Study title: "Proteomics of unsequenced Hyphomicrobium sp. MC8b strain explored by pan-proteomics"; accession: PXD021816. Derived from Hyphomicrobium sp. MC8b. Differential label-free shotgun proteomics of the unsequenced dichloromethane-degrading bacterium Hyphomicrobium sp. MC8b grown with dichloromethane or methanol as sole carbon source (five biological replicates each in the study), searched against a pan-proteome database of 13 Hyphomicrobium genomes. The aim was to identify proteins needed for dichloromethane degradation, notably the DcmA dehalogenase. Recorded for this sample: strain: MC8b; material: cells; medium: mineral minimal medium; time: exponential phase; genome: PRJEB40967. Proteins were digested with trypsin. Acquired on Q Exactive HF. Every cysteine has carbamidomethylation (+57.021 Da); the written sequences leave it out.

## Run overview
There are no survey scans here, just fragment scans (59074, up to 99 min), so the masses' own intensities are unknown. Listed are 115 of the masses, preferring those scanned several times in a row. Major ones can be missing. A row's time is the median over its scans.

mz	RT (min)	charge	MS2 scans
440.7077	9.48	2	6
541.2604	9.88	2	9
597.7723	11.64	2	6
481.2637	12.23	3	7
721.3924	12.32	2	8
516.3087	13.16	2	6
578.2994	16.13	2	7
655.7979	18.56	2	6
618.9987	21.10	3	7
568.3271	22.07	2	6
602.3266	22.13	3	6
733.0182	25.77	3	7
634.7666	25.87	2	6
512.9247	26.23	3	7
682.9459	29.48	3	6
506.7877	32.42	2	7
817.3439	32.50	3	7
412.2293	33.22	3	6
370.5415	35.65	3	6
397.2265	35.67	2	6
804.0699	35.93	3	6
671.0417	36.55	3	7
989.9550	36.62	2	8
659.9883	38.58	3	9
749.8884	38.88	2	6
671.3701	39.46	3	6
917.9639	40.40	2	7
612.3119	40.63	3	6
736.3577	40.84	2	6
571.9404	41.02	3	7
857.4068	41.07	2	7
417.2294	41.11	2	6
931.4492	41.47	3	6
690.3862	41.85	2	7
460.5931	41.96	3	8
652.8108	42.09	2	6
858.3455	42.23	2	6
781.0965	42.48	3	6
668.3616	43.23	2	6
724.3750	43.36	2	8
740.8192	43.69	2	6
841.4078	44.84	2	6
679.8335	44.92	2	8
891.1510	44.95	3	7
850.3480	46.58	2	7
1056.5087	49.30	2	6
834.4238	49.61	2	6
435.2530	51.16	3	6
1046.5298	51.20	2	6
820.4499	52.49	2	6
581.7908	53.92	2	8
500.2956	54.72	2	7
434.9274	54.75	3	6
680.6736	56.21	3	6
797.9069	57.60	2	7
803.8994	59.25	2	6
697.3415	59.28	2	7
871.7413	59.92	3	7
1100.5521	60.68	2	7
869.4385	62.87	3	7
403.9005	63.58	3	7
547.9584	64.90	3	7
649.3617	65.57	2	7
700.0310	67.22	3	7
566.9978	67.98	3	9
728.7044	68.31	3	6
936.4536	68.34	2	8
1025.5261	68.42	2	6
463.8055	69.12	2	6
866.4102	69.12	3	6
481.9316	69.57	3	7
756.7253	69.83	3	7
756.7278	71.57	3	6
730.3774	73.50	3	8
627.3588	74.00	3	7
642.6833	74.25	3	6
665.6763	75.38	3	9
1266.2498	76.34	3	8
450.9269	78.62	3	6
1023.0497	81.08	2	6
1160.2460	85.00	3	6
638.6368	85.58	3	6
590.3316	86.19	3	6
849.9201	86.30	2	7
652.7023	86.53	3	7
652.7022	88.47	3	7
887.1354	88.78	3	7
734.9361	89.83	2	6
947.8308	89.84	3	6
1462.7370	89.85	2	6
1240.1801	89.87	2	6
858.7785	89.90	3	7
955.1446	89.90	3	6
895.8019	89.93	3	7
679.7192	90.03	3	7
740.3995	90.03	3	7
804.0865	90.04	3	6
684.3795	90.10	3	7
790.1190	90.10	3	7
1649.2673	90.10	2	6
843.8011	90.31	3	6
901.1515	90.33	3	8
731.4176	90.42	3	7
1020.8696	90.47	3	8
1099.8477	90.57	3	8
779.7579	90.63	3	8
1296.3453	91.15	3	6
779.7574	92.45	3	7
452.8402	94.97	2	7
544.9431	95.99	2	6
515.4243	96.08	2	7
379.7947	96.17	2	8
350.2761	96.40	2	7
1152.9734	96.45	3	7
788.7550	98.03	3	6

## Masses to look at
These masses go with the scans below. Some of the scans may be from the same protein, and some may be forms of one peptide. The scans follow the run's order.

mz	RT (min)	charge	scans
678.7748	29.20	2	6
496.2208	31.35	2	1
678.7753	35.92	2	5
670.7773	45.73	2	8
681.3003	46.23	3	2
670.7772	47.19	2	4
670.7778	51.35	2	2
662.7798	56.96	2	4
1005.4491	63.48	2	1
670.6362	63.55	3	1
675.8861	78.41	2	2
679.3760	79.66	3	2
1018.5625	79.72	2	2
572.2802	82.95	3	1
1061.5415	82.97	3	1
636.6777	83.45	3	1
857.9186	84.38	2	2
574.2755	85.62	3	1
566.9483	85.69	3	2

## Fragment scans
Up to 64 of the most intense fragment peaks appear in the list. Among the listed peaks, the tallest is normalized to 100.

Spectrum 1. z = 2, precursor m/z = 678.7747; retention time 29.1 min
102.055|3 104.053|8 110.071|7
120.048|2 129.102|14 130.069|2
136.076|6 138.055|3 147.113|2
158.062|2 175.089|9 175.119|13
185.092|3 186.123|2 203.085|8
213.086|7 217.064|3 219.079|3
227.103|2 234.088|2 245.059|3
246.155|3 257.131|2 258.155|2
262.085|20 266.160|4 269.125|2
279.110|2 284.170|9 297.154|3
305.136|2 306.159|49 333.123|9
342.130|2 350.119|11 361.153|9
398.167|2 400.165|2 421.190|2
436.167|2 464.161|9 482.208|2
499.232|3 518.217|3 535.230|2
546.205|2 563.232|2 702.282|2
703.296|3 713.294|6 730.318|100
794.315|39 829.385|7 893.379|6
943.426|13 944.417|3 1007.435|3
Best match: MAM[Oxidation]NVPM[Oxidation]EDMR (confidence 0.85) or M[Oxidation]AMNVPM[Oxidation]EDMR (confidence 0.10)
Source protein: Serine--glyoxylate aminotransferase (SAMN04488557_3114, A0A1I7NRR5, Hyphomicrobium facile)
Labelled peaks (first sequence):
- 175.119: y1
- 306.159: y2
- 421.190: y3
- 794.315: y6
- 893.379: y7
- 1007.435: y8
- 203.085: b2
- 350.119: b3
- 464.161: b4
- 563.232: b5
- 730.318: y6-64
- 829.385: y7-64
- 943.426: y8-64
- 400.165: b4-64
- 499.232: b5-64
- 546.205: b5-17
- 175.089: a2
- 436.167: a4
- 333.123: int(AM[Oxidation]N)
- 361.153: int(M[Oxidation]NV)
- 102.055: imm(E)
- 104.053: imm(M)

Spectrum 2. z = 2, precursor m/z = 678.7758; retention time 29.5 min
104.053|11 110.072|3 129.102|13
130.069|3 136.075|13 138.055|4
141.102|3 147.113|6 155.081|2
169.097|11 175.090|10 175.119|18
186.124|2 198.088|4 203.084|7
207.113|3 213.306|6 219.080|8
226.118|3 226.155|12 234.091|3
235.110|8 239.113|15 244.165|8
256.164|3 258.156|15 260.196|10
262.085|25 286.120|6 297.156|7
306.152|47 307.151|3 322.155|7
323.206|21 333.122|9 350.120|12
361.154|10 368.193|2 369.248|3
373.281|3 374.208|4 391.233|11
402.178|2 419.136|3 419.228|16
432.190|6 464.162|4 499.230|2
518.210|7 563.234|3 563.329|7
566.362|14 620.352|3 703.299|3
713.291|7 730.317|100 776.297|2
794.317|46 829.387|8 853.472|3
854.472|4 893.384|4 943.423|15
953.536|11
Same precursor as scan 1 and at about the same time. A modification may sit on another residue here, which would move the fragments between the two sites. Recurring here: that scan's b2, b3, b4, b5, y1, y6 and y7.
Best match: MAM[Oxidation]NVPMEDM[Oxidation]R (confidence 0.60) or M[Oxidation]AMNVPMEDM[Oxidation]R (confidence 0.35)
Source protein: Serine--glyoxylate aminotransferase (SAMN04488557_3114, A0A1I7NRR5, Hyphomicrobium facile)
Labelled peaks (first sequence):
- 175.119: y1
- 322.155: y2
- 794.317: y6
- 893.384: y7
- 203.084: b2
- 350.120: b3
- 464.162: b4
- 563.234: b5
- 258.156: y2-64
- 730.317: y6-64
- 829.387: y7-64
- 943.423: y8-64
- 286.120: b3-64
- 499.230: b5-64
- 175.090: a2
- 104.053: imm(M)

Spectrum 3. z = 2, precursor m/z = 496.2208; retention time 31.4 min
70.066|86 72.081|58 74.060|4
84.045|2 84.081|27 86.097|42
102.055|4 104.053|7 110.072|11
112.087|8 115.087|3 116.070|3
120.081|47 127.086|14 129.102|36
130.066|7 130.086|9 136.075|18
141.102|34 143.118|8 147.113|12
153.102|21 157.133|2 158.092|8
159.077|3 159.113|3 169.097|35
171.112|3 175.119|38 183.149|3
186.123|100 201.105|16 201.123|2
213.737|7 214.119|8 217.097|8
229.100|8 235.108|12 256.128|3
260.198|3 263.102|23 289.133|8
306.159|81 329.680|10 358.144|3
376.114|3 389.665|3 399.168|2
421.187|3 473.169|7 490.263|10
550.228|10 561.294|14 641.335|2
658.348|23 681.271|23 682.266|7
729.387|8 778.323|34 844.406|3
Relative to scan 1, the neutral mass is about 365.11 Da lighter. Shared peaks include that scan's y1, y2 and y3.
Best match: NVPMEDMR (confidence 0.99)
Source protein: Serine--glyoxylate aminotransferase (SAMN04488557_3114, A0A1I7NRR5, Hyphomicrobium facile)
Labelled peaks:
- 175.119: y1
- 306.159: y2
- 421.187: y3
- 550.228: y4
- 681.271: y5
- 778.323: y6
- 389.665: y6^2
- 214.119: b2
- 158.092: y1-17
- 289.133: y2-17
- 186.123: a2
- 201.105: int(PM-28)
- 229.100: int(PM)
- 358.144: int(PME)
- 473.169: int(PMED)
- 70.066: imm(P)
- 72.081: imm(V)
- 84.045: imm(E-18)
- 102.055: imm(E)
- 104.053: imm(M)
- 112.087: imm(R-17)

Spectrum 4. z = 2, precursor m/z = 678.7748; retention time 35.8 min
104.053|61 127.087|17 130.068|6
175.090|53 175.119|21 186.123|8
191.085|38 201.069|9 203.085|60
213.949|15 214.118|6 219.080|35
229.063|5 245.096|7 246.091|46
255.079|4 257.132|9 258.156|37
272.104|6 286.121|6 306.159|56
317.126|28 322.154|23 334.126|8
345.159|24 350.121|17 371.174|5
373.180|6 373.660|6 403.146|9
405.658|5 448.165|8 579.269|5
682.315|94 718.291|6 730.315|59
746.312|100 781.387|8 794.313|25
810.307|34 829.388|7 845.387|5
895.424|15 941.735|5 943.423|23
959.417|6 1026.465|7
Best match: MAMNVPM[Oxidation]EDM[Oxidation]R (confidence 0.60) or MAM[Oxidation]NVPM[Oxidation]EDMR (confidence 0.15) or M[Oxidation]AMNVPM[Oxidation]EDMR (confidence 0.10) or MAM[Oxidation]NVPMEDM[Oxidation]R (confidence 0.10)
Source protein: Serine--glyoxylate aminotransferase (SAMN04488557_3114, A0A1I7NRR5, Hyphomicrobium facile)
Labelled peaks (first sequence):
- 175.119: y1
- 322.154: y2
- 810.307: y6
- 405.658: y6^2
- 203.085: b2
- 334.126: b3
- 448.165: b4
- 258.156: y2-64
- 373.180: y3-64
- 746.312: y6-64
- 373.660: y6-64^2
- 959.417: y8-64
- 175.090: a2
- 317.126: int(AMN)
- 345.159: int(MNV)
- 104.053: imm(M)

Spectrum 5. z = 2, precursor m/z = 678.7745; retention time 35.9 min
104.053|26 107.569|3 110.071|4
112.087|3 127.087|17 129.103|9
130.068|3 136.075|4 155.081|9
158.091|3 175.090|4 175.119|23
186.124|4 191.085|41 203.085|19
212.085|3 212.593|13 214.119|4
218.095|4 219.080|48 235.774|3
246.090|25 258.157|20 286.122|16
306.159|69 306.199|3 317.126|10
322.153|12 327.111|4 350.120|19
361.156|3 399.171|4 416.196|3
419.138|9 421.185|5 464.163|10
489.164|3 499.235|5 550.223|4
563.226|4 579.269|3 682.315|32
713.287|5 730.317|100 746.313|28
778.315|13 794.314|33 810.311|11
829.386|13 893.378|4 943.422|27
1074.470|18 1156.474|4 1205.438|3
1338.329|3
The same precursor as scan 1, but 7 min later. A modification may sit on another residue here, which would move the fragments between the two sites. Shared peaks include that scan's b3, b4, b5, y1, y2, y3, y6 and y7.
Best match: M[Oxidation]AMNVPM[Oxidation]EDMR (confidence 0.70) or MAM[Oxidation]NVPM[Oxidation]EDMR (confidence 0.30)
Source protein: Serine--glyoxylate aminotransferase (SAMN04488557_3114, A0A1I7NRR5, Hyphomicrobium facile)
Labelled peaks (first sequence):
- 175.119: y1
- 306.159: y2
- 421.185: y3
- 550.223: y4
- 794.314: y6
- 893.378: y7
- 219.080: b2
- 350.120: b3
- 464.163: b4
- 563.226: b5
- 158.091: y1-17
- 730.317: y6-64
- 829.386: y7-64
- 943.422: y8-64
- 1074.470: y9-64
- 155.081: b2-64
- 286.122: b3-64
- 499.235: b5-64
- 191.085: a2
- 317.126: int(AMN)
- 416.196: int(AMNV)
- 489.164: int(PM[Oxidation]ED)
- 104.053: imm(M)
- 112.087: imm(R-17)

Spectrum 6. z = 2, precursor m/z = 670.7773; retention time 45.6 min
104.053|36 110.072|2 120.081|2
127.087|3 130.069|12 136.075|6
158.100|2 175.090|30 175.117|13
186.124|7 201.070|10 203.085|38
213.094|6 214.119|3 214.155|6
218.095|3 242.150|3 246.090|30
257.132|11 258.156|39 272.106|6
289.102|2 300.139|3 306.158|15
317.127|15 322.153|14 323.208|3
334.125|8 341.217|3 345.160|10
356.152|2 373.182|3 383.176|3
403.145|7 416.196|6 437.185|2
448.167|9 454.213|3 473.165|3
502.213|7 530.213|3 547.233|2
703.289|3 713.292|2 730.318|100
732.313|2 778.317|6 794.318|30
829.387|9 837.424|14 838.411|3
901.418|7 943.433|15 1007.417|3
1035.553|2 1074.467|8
Relative to scan 1, the neutral mass is about 15.99 Da lighter. The peaks in common include that scan's b2, y1, y6 and y8. Moved by the same mass: that scan's b3 to 334.125, b4 to 448.167, b5 to 547.233.
Best match: MAMNVPMEDM[Oxidation]R (confidence 0.75) or MAMNVPM[Oxidation]EDMR (confidence 0.25)
Source protein: Serine--glyoxylate aminotransferase (SAMN04488557_3114, A0A1I7NRR5, Hyphomicrobium facile)
Labelled peaks (first sequence):
- 175.117: y1
- 322.153: y2
- 437.185: y3
- 794.318: y6
- 1007.417: y8
- 203.085: b2
- 334.125: b3
- 448.167: b4
- 547.233: b5
- 258.156: y2-64
- 373.182: y3-64
- 730.318: y6-64
- 829.387: y7-64
- 943.433: y8-64
- 1074.467: y9-64
- 530.213: b5-17
- 175.090: a2
- 317.127: int(AMN)
- 345.160: int(MNV)
- 416.196: int(AMNV)
- 473.165: int(PMED)
- 104.053: imm(M)

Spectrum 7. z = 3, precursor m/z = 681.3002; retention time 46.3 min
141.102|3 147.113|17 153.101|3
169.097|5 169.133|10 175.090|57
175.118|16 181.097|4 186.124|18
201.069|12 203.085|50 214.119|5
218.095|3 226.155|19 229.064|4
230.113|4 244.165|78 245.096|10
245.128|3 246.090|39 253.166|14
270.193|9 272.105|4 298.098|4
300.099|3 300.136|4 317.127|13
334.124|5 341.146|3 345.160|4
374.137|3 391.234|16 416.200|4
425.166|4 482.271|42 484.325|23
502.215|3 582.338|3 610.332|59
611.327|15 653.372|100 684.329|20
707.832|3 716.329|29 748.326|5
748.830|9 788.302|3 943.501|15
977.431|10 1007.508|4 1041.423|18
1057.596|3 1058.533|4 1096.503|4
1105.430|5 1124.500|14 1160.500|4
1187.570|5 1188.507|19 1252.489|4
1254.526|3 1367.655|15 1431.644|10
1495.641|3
Best match: MAMNVPM[Oxidation]EDM[Oxidation]RSPEFPK (confidence 0.90)
Source protein: Serine--glyoxylate aminotransferase (SAMN04488557_3114, A0A1I7NRR5, Hyphomicrobium facile)
Labelled peaks:
- 147.113: y1
- 244.165: y2
- 391.234: y3
- 1007.508: y8
- 1495.641: y12
- 748.326: y12^2
- 203.085: b2
- 334.124: b3
- 226.155: y2-18
- 943.501: y8-64
- 1187.570: y10-64
- 716.329: y12-64^2
- 175.090: a2
- 317.127: int(AMN)
- 345.160: int(MNV)
- 374.137: int(PM[Oxidation]E)

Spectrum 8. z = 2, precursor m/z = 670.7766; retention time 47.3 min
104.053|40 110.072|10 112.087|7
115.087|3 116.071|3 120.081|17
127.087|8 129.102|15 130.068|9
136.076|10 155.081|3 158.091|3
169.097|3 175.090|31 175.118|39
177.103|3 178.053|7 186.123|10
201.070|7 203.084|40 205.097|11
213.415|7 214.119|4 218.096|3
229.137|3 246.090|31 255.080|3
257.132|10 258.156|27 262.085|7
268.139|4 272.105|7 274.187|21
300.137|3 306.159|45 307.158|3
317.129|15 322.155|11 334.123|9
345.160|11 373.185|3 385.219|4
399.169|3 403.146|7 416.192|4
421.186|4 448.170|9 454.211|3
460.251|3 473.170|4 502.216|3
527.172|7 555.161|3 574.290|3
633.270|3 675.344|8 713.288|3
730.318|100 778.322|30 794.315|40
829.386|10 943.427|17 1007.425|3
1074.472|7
Against scan 1, this peptide measures about 16.00 Da lighter. Recurring here: that scan's b2, y1, y2, y3, y6 and y8. Moved by the same mass: scan 1's b3 to 334.123, b4 to 448.170.
Best match: MAMNVPM[Oxidation]EDMR (confidence 0.99)
Source protein: Serine--glyoxylate aminotransferase (SAMN04488557_3114, A0A1I7NRR5, Hyphomicrobium facile)
Labelled peaks:
- 175.118: y1
- 306.159: y2
- 421.186: y3
- 794.315: y6
- 1007.425: y8
- 203.084: b2
- 334.123: b3
- 448.170: b4
- 158.091: y1-17
- 730.318: y6-64
- 829.386: y7-64
- 943.427: y8-64
- 1074.472: y9-64
- 175.090: a2
- 317.129: int(AMN)
- 345.160: int(MNV)
- 104.053: imm(M)
- 112.087: imm(R-17)

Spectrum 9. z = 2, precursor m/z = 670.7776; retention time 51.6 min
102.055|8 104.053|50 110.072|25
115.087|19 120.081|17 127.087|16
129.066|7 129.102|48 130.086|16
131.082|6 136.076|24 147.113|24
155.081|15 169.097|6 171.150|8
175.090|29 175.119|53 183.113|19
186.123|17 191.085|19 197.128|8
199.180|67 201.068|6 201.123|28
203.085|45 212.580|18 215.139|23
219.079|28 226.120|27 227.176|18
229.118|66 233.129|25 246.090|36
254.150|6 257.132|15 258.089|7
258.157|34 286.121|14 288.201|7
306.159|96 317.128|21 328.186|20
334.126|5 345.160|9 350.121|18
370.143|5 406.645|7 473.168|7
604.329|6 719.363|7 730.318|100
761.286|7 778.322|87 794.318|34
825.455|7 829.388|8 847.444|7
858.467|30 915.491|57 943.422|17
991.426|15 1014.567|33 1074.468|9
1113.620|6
Same precursor as scan 8, but 4 min later. A modification may sit on another residue here, which would move the fragments between the two sites. Shared peaks include scan 8's b2, y1 and y2.
Best match: MAM[Oxidation]NVPMEDMR (confidence 0.55) or M[Oxidation]AMNVPMEDMR (confidence 0.45)
Source protein: Serine--glyoxylate aminotransferase (SAMN04488557_3114, A0A1I7NRR5, Hyphomicrobium facile)
Labelled peaks (first sequence):
- 175.119: y1
- 306.159: y2
- 778.322: y6
- 991.426: y8
- 203.085: b2
- 350.121: b3
- 1074.468: y9-64
- 286.121: b3-64
- 175.090: a2
- 473.168: int(PMED)
- 102.055: imm(E)
- 104.053: imm(M)

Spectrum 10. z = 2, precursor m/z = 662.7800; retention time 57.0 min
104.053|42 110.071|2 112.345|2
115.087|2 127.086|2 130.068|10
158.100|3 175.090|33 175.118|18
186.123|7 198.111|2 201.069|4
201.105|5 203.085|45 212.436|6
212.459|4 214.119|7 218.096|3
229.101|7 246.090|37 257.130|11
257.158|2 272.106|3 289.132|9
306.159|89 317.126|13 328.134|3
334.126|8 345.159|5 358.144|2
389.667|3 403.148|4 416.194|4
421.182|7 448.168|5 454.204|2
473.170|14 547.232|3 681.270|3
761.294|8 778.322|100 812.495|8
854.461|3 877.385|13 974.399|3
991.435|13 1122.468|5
Compared with scan 8, this peptide measures about 15.99 Da lighter. Recurring here: that scan's b2, b3, b4, y1, y2 and y3. Moved by the same mass: that scan's y6 to 778.322, y8 to 991.435.
Best match: MAMNVPMEDMR (confidence 0.99)
Source protein: Serine--glyoxylate aminotransferase (SAMN04488557_3114, A0A1I7NRR5, Hyphomicrobium facile)
Labelled peaks:
- 175.118: y1
- 306.159: y2
- 421.182: y3
- 681.270: y5
- 778.322: y6
- 389.667: y6^2
- 877.385: y7
- 991.435: y8
- 1122.468: y9
- 203.085: b2
- 334.126: b3
- 448.168: b4
- 547.232: b5
- 289.132: y2-17
- 761.294: y6-17
- 974.399: y8-17
- 175.090: a2
- 186.123: int(NV-28)
- 201.105: int(PM-28)
- 214.119: int(NV)
- 218.096: int(MN-28)
- 229.101: int(PM)
- 246.090: int(MN)
- 317.126: int(AMN)
- 345.159: int(MNV)
- 358.144: int(PME)
- 416.194: int(AMNV)
- 473.170: int(PMED)
- 104.053: imm(M)

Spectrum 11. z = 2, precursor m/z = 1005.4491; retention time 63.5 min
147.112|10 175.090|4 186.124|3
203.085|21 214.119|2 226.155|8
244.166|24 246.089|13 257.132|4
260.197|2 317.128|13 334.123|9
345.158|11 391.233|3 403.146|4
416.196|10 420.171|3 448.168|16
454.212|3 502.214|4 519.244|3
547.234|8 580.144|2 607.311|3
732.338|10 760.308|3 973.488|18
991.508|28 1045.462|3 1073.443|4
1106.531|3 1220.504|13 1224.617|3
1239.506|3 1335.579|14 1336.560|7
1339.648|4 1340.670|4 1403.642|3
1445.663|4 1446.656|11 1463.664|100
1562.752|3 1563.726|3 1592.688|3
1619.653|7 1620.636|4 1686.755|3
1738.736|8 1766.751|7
Relative to scan 7, this peptide measures about 32.00 Da lighter. Recurring here: that scan's b2, b3, y1, y2 and y3. Shifted by that mass, divided by the ion's charge: scan 7's y12 to 1463.664, y12^2 to 732.338.
Best match: MAMNVPMEDMRSPEFPK (confidence 0.99)
Source protein: Serine--glyoxylate aminotransferase (SAMN04488557_3114, A0A1I7NRR5, Hyphomicrobium facile)
Labelled peaks:
- 147.112: y1
- 244.166: y2
- 391.233: y3
- 991.508: y8
- 1106.531: y9
- 1463.664: y12
- 732.338: y12^2
- 1562.752: y13
- 203.085: b2
- 334.123: b3
- 448.168: b4
- 547.234: b5
- 1619.653: b14
- 1766.751: b15
- 226.155: y2-18
- 973.488: y8-18
- 1445.663: y12-18
- 1446.656: y12-17
- 175.090: a2
- 420.171: a4
- 519.244: a5
- 1738.736: a15
- 186.124: int(NV-28)
- 214.119: int(NV)
- 246.089: int(MN)
- 317.128: int(AMN)
- 345.158: int(MNV)
- 416.196: int(AMNV)
- 760.308: int(PMEDMR)

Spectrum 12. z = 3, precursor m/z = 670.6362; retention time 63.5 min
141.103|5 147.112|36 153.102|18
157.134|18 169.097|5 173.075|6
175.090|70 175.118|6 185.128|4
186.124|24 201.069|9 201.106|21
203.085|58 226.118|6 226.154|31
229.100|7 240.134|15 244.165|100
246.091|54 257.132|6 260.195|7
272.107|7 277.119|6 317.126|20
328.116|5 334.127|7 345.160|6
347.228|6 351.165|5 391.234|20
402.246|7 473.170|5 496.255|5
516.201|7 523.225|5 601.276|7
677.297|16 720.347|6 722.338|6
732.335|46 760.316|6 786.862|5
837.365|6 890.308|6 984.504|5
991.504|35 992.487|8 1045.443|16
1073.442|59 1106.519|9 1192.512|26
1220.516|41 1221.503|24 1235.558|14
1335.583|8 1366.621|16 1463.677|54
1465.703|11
The same neutral mass as scan 11, at another charge and at about the same time. Recurring here: scan 11's b3, y1, y2, y3, y8, y9, y12 and y12^2.
Best match: MAMNVPMEDMRSPEFPK (confidence 0.99)
Source protein: Serine--glyoxylate aminotransferase (SAMN04488557_3114, A0A1I7NRR5, Hyphomicrobium facile)
Labelled peaks:
- 147.112: y1
- 244.165: y2
- 391.234: y3
- 991.504: y8
- 496.255: y8^2
- 1106.519: y9
- 1235.558: y10
- 1366.621: y11
- 1463.677: y12
- 732.335: y12^2
- 203.085: b2
- 334.127: b3
- 226.154: y2-18
- 175.090: a2
- 201.106: int(PM-28)
- 229.100: int(PM)
- 246.091: int(MN)
- 277.119: int(EF)
- 317.126: int(AMN)
- 345.160: int(MNV)
- 473.170: int(PMED)
- 760.316: int(PMEDMR)

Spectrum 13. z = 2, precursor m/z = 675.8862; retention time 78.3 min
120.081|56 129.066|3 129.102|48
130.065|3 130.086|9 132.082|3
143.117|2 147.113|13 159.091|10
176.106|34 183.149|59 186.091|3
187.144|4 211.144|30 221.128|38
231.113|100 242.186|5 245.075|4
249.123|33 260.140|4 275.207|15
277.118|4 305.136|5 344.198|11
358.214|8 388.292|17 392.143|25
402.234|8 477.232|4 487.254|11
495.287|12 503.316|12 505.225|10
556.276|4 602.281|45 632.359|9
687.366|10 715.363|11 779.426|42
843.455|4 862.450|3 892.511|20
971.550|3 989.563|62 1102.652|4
Best match: unassigned

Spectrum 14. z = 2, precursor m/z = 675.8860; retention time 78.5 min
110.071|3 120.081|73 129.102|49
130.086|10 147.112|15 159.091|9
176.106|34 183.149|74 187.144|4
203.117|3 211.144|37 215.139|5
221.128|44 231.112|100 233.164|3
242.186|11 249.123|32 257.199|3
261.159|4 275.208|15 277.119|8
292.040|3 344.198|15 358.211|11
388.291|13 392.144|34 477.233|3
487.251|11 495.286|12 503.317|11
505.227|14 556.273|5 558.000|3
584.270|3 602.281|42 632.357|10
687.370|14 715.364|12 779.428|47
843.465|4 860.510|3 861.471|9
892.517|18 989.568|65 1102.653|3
Best match: no reliable match

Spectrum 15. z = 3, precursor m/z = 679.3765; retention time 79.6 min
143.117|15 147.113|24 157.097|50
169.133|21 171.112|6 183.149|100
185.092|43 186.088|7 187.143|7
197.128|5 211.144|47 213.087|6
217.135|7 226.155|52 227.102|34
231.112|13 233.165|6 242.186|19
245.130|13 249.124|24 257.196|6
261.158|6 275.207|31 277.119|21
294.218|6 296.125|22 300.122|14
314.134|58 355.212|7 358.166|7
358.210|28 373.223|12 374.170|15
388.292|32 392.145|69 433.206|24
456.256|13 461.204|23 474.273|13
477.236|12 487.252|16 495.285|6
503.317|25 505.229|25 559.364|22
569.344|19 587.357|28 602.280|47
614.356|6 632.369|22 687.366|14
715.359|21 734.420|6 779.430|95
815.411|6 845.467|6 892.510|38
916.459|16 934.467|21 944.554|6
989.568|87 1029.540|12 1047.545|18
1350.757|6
Best match: unidentified

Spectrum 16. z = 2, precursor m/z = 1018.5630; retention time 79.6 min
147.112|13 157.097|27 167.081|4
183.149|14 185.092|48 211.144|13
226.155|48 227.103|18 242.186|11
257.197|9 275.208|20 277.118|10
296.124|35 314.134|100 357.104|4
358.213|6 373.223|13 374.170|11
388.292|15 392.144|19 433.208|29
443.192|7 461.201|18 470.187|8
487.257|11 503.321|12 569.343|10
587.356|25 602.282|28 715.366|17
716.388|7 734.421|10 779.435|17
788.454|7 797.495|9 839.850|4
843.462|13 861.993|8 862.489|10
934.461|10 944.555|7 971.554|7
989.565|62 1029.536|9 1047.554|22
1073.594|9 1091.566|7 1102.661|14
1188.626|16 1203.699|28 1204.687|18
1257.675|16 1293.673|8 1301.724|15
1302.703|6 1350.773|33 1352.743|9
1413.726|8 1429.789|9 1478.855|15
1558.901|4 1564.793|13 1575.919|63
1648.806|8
Best match: no confident match

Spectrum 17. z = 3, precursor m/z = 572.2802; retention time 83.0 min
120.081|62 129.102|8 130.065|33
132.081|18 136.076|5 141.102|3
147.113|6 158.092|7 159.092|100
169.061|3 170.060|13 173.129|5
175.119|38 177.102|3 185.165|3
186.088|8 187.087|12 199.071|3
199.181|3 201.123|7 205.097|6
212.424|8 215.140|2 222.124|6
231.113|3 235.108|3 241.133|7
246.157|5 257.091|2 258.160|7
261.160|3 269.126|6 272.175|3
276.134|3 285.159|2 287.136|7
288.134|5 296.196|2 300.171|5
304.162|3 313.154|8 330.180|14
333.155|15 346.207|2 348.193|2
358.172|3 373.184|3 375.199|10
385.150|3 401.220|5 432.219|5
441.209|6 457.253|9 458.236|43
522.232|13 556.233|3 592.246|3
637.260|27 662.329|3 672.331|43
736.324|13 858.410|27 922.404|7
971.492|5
Best match: FGQFSLLWVDM[Oxidation]AER (confidence 0.99)
Source protein: Serine--glyoxylate aminotransferase (SAMN04488557_3114, A0A1I7NRR5, Hyphomicrobium facile)
Labelled peaks:
- 175.119: y1
- 304.162: y2
- 375.199: y3
- 522.232: y4
- 637.260: y5
- 736.324: y6
- 922.404: y7
- 205.097: b2
- 333.155: b3
- 158.092: y1-17
- 287.136: y2-17
- 358.172: y3-17
- 458.236: y4-64
- 672.331: y6-64
- 858.410: y7-64
- 971.492: y8-64
- 187.087: b2-18
- 662.329: b6-18
- 177.102: a2
- 173.129: int(SL-28)
- 186.088: int(GQ)
- 201.123: int(SL)
- 235.108: int(FS)
- 272.175: int(LW-28)
- 276.134: int(QF)
- 300.171: int(LW)
- 330.180: int(FSL-18)
- 348.193: int(FSL)
- 120.081: imm(F)
- 159.092: imm(W)

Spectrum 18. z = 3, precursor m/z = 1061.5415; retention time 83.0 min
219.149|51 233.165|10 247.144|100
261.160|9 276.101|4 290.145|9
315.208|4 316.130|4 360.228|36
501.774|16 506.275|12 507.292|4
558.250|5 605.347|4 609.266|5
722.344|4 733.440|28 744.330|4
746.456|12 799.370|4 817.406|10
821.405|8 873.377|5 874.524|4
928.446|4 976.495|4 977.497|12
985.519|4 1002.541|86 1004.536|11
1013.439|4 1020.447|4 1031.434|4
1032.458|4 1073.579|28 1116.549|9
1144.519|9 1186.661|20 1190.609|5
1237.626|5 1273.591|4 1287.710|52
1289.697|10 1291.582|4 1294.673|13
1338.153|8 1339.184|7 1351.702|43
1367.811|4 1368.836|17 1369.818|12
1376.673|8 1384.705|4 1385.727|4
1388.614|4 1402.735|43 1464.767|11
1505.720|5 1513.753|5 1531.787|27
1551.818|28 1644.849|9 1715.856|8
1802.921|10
Best match: VFIFPSSGTGAWESAIENTLAVGDKVLMSR (confidence 0.60)
Source protein: Serine--glyoxylate aminotransferase (SAMN04488557_3114, A0A1I7NRR5, Hyphomicrobium facile), if the peptide is right
Labelled peaks:
- 506.275: y4
- 605.347: y5
- 733.440: y6
- 247.144: b2
- 360.228: b3
- 507.292: b4
- 1339.184: b26^2
- 1237.626: y24-18^2
- 219.149: a2

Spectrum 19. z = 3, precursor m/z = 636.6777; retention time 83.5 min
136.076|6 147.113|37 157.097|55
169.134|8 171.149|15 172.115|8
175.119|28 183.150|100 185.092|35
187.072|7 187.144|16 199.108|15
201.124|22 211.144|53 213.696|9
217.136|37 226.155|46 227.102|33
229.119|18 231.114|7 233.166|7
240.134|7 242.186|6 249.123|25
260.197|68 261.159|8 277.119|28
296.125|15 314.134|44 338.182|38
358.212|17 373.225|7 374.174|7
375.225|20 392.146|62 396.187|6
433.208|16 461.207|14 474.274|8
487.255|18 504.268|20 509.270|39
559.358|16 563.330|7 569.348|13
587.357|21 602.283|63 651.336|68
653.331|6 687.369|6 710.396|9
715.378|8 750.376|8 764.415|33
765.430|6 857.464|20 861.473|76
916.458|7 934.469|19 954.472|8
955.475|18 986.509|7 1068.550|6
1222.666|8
Best match: unassigned

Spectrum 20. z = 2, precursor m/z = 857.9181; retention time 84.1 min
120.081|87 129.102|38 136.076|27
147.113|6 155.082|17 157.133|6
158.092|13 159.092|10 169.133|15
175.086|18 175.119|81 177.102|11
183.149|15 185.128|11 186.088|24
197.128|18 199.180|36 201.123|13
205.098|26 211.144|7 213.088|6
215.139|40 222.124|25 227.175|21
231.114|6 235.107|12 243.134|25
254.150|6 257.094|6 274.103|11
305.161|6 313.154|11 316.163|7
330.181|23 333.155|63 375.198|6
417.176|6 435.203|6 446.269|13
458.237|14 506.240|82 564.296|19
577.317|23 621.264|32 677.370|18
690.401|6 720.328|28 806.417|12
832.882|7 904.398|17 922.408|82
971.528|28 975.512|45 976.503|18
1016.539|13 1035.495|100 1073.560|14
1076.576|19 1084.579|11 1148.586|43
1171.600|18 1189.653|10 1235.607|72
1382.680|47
Same neutral mass as scan 17, in a different charge state. A modification may sit on another residue here, which would move the fragments between the two sites. Shared peaks include that scan's b2, b3, y1, y3 and y7.
Best match: FGQFSLLW[Oxidation]VDMAER (confidence 0.99)
Source protein: Serine--glyoxylate aminotransferase (SAMN04488557_3114, A0A1I7NRR5, Hyphomicrobium facile)
Labelled peaks:
- 175.119: y1
- 375.198: y3
- 506.240: y4
- 621.264: y5
- 720.328: y6
- 922.408: y7
- 1035.495: y8
- 1148.586: y9
- 1235.607: y10
- 1382.680: y11
- 205.098: b2
- 333.155: b3
- 158.092: y1-17
- 904.398: y7-18
- 177.102: a2
- 305.161: a3
- 186.088: int(GQ)
- 199.180: int(LL-28)
- 201.123: int(SL)
- 227.175: int(LL)
- 235.107: int(FS)
- 316.163: int(LW[Oxidation])
- 417.176: int(W[Oxidation]VD)
- 120.081: imm(F)
- 159.092: imm(W)

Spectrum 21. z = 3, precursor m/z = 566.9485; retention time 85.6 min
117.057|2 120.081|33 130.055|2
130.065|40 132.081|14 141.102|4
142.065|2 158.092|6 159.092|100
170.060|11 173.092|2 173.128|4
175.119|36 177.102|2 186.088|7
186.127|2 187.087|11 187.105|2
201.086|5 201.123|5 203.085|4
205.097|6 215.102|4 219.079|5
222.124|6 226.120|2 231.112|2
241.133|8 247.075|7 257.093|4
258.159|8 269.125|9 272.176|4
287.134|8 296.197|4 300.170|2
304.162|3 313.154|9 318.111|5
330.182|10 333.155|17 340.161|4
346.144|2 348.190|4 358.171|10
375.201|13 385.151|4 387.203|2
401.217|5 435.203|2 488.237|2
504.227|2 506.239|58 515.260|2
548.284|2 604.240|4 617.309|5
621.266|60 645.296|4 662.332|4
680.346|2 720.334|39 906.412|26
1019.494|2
Compared with scan 17, this peptide measures about 16.00 Da lighter. Recurring here: that scan's b2, b3, y1, y2 and y3. Shifted by that mass: that scan's y4 to 506.239, y5 to 621.266, y6 to 720.334, y7 to 906.412.
Best match: FGQFSLLWVDMAER (confidence 0.99)
Source protein: Serine--glyoxylate aminotransferase (SAMN04488557_3114, A0A1I7NRR5, Hyphomicrobium facile)
Labelled peaks:
- 175.119: y1
- 304.162: y2
- 375.201: y3
- 506.239: y4
- 621.266: y5
- 720.334: y6
- 906.412: y7
- 1019.494: y8
- 205.097: b2
- 333.155: b3
- 680.346: b6
- 158.092: y1-17
- 287.134: y2-17
- 358.171: y3-17
- 604.240: y5-17
- 187.087: b2-18
- 662.332: b6-18
- 177.102: a2
- 173.092: int(AE-28)
- 173.128: int(SL-28)
- 186.088: int(GQ)
- 201.086: int(AE)
- 201.123: int(SL)
- 203.085: int(MA)
- 215.102: int(VD)
- 219.079: int(DM-28)
- 247.075: int(DM)
- 272.176: int(LW-28)
- 300.170: int(LW)
- 318.111: int(DMA)
- 330.182: int(FSL-18)
- 346.144: int(VDM)
- 348.190: int(FSL)
- 120.081: imm(F)
- 159.092: imm(W)

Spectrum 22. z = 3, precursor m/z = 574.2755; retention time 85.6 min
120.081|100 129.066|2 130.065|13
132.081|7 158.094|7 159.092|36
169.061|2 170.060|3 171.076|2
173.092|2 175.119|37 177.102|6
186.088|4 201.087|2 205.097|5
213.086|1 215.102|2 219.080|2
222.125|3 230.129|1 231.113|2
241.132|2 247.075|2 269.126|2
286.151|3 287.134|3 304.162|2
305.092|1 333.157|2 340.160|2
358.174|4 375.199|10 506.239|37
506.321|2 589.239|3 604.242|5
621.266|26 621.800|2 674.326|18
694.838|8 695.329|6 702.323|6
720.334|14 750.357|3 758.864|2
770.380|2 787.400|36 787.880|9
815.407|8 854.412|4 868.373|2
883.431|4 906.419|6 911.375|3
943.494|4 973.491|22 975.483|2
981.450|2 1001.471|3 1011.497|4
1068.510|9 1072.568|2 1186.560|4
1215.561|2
Best match: no confident match

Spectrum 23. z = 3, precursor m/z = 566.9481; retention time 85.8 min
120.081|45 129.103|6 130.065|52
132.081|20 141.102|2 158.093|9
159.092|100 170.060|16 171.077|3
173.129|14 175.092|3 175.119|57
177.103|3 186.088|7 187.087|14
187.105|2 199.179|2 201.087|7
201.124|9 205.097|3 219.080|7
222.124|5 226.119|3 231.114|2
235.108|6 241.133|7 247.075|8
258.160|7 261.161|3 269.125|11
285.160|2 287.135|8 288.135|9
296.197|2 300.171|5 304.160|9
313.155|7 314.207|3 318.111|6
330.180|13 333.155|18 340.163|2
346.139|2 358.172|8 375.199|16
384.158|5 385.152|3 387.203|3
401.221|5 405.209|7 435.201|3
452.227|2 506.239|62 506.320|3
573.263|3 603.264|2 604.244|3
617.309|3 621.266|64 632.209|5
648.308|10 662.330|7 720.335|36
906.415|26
The same precursor as scan 21 and at about the same time. Recurring here: that scan's b3, y1, y2, y3, y4, y5, y6 and y7.
Best match: FGQFSLLWVDMAER (confidence 0.99)
Source protein: Serine--glyoxylate aminotransferase (SAMN04488557_3114, A0A1I7NRR5, Hyphomicrobium facile)
Labelled peaks:
- 175.119: y1
- 304.160: y2
- 375.199: y3
- 506.239: y4
- 621.266: y5
- 720.335: y6
- 906.415: y7
- 205.097: b2
- 333.155: b3
- 158.093: y1-17
- 287.135: y2-17
- 358.172: y3-17
- 604.244: y5-17
- 187.087: b2-18
- 662.330: b6-18
- 177.103: a2
- 173.129: int(SL-28)
- 186.088: int(GQ)
- 201.087: int(AE)
- 201.124: int(SL)
- 219.080: int(DM-28)
- 235.108: int(FS)
- 247.075: int(DM)
- 296.197: int(SLL-18)
- 300.171: int(LW)
- 314.207: int(SLL)
- 318.111: int(DMA)
- 120.081: imm(F)
- 159.092: imm(W)

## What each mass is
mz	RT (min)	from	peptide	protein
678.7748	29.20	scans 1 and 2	MAM[Oxidation]NVPM[Oxidation]EDMR (site uncertain)	Serine--glyoxylate aminotransferase (A0A1I7NRR5)
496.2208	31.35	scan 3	NVPMEDMR	Serine--glyoxylate aminotransferase (A0A1I7NRR5)
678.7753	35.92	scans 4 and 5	M[Oxidation]AMNVPM[Oxidation]EDMR (site uncertain)	Serine--glyoxylate aminotransferase (A0A1I7NRR5)
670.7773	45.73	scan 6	MAMNVPMEDM[Oxidation]R (site uncertain)	Serine--glyoxylate aminotransferase (A0A1I7NRR5)
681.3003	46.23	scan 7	MAMNVPM[Oxidation]EDM[Oxidation]RSPEFPK	Serine--glyoxylate aminotransferase (A0A1I7NRR5)
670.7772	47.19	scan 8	MAMNVPM[Oxidation]EDMR	Serine--glyoxylate aminotransferase (A0A1I7NRR5)
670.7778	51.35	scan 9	MAM[Oxidation]NVPMEDMR (site uncertain)	Serine--glyoxylate aminotransferase (A0A1I7NRR5)
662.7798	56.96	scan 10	MAMNVPMEDMR	Serine--glyoxylate aminotransferase (A0A1I7NRR5)
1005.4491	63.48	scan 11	MAMNVPMEDMRSPEFPK	Serine--glyoxylate aminotransferase (A0A1I7NRR5)
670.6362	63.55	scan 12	MAMNVPMEDMRSPEFPK	Serine--glyoxylate aminotransferase (A0A1I7NRR5)
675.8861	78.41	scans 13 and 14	unknown	-
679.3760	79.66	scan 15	unknown	-
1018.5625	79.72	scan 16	unknown	-
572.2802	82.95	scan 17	FGQFSLLWVDM[Oxidation]AER	Serine--glyoxylate aminotransferase (A0A1I7NRR5)
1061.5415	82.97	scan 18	VFIFPSSGTGAWESAIENTLAVGDKVLMSR (uncertain)	Serine--glyoxylate aminotransferase (A0A1I7NRR5), if the peptide is right
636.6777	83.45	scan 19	unknown	-
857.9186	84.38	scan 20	FGQFSLLW[Oxidation]VDMAER	Serine--glyoxylate aminotransferase (A0A1I7NRR5)
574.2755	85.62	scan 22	unknown	-
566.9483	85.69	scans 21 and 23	FGQFSLLWVDMAER	Serine--glyoxylate aminotransferase (A0A1I7NRR5)

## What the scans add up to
- Scans 1, 2, 3, 4, 5, 6, 7, 8, 9, 10, 11, 12, 17, 20, 21 and 23: 4 peptides of Serine--glyoxylate aminotransferase (SAMN04488557_3114, A0A1I7NRR5, Hyphomicrobium facile). These scans cover residues 21-37 and 87-100 of its 405 residues. Scan 18 may belong here too.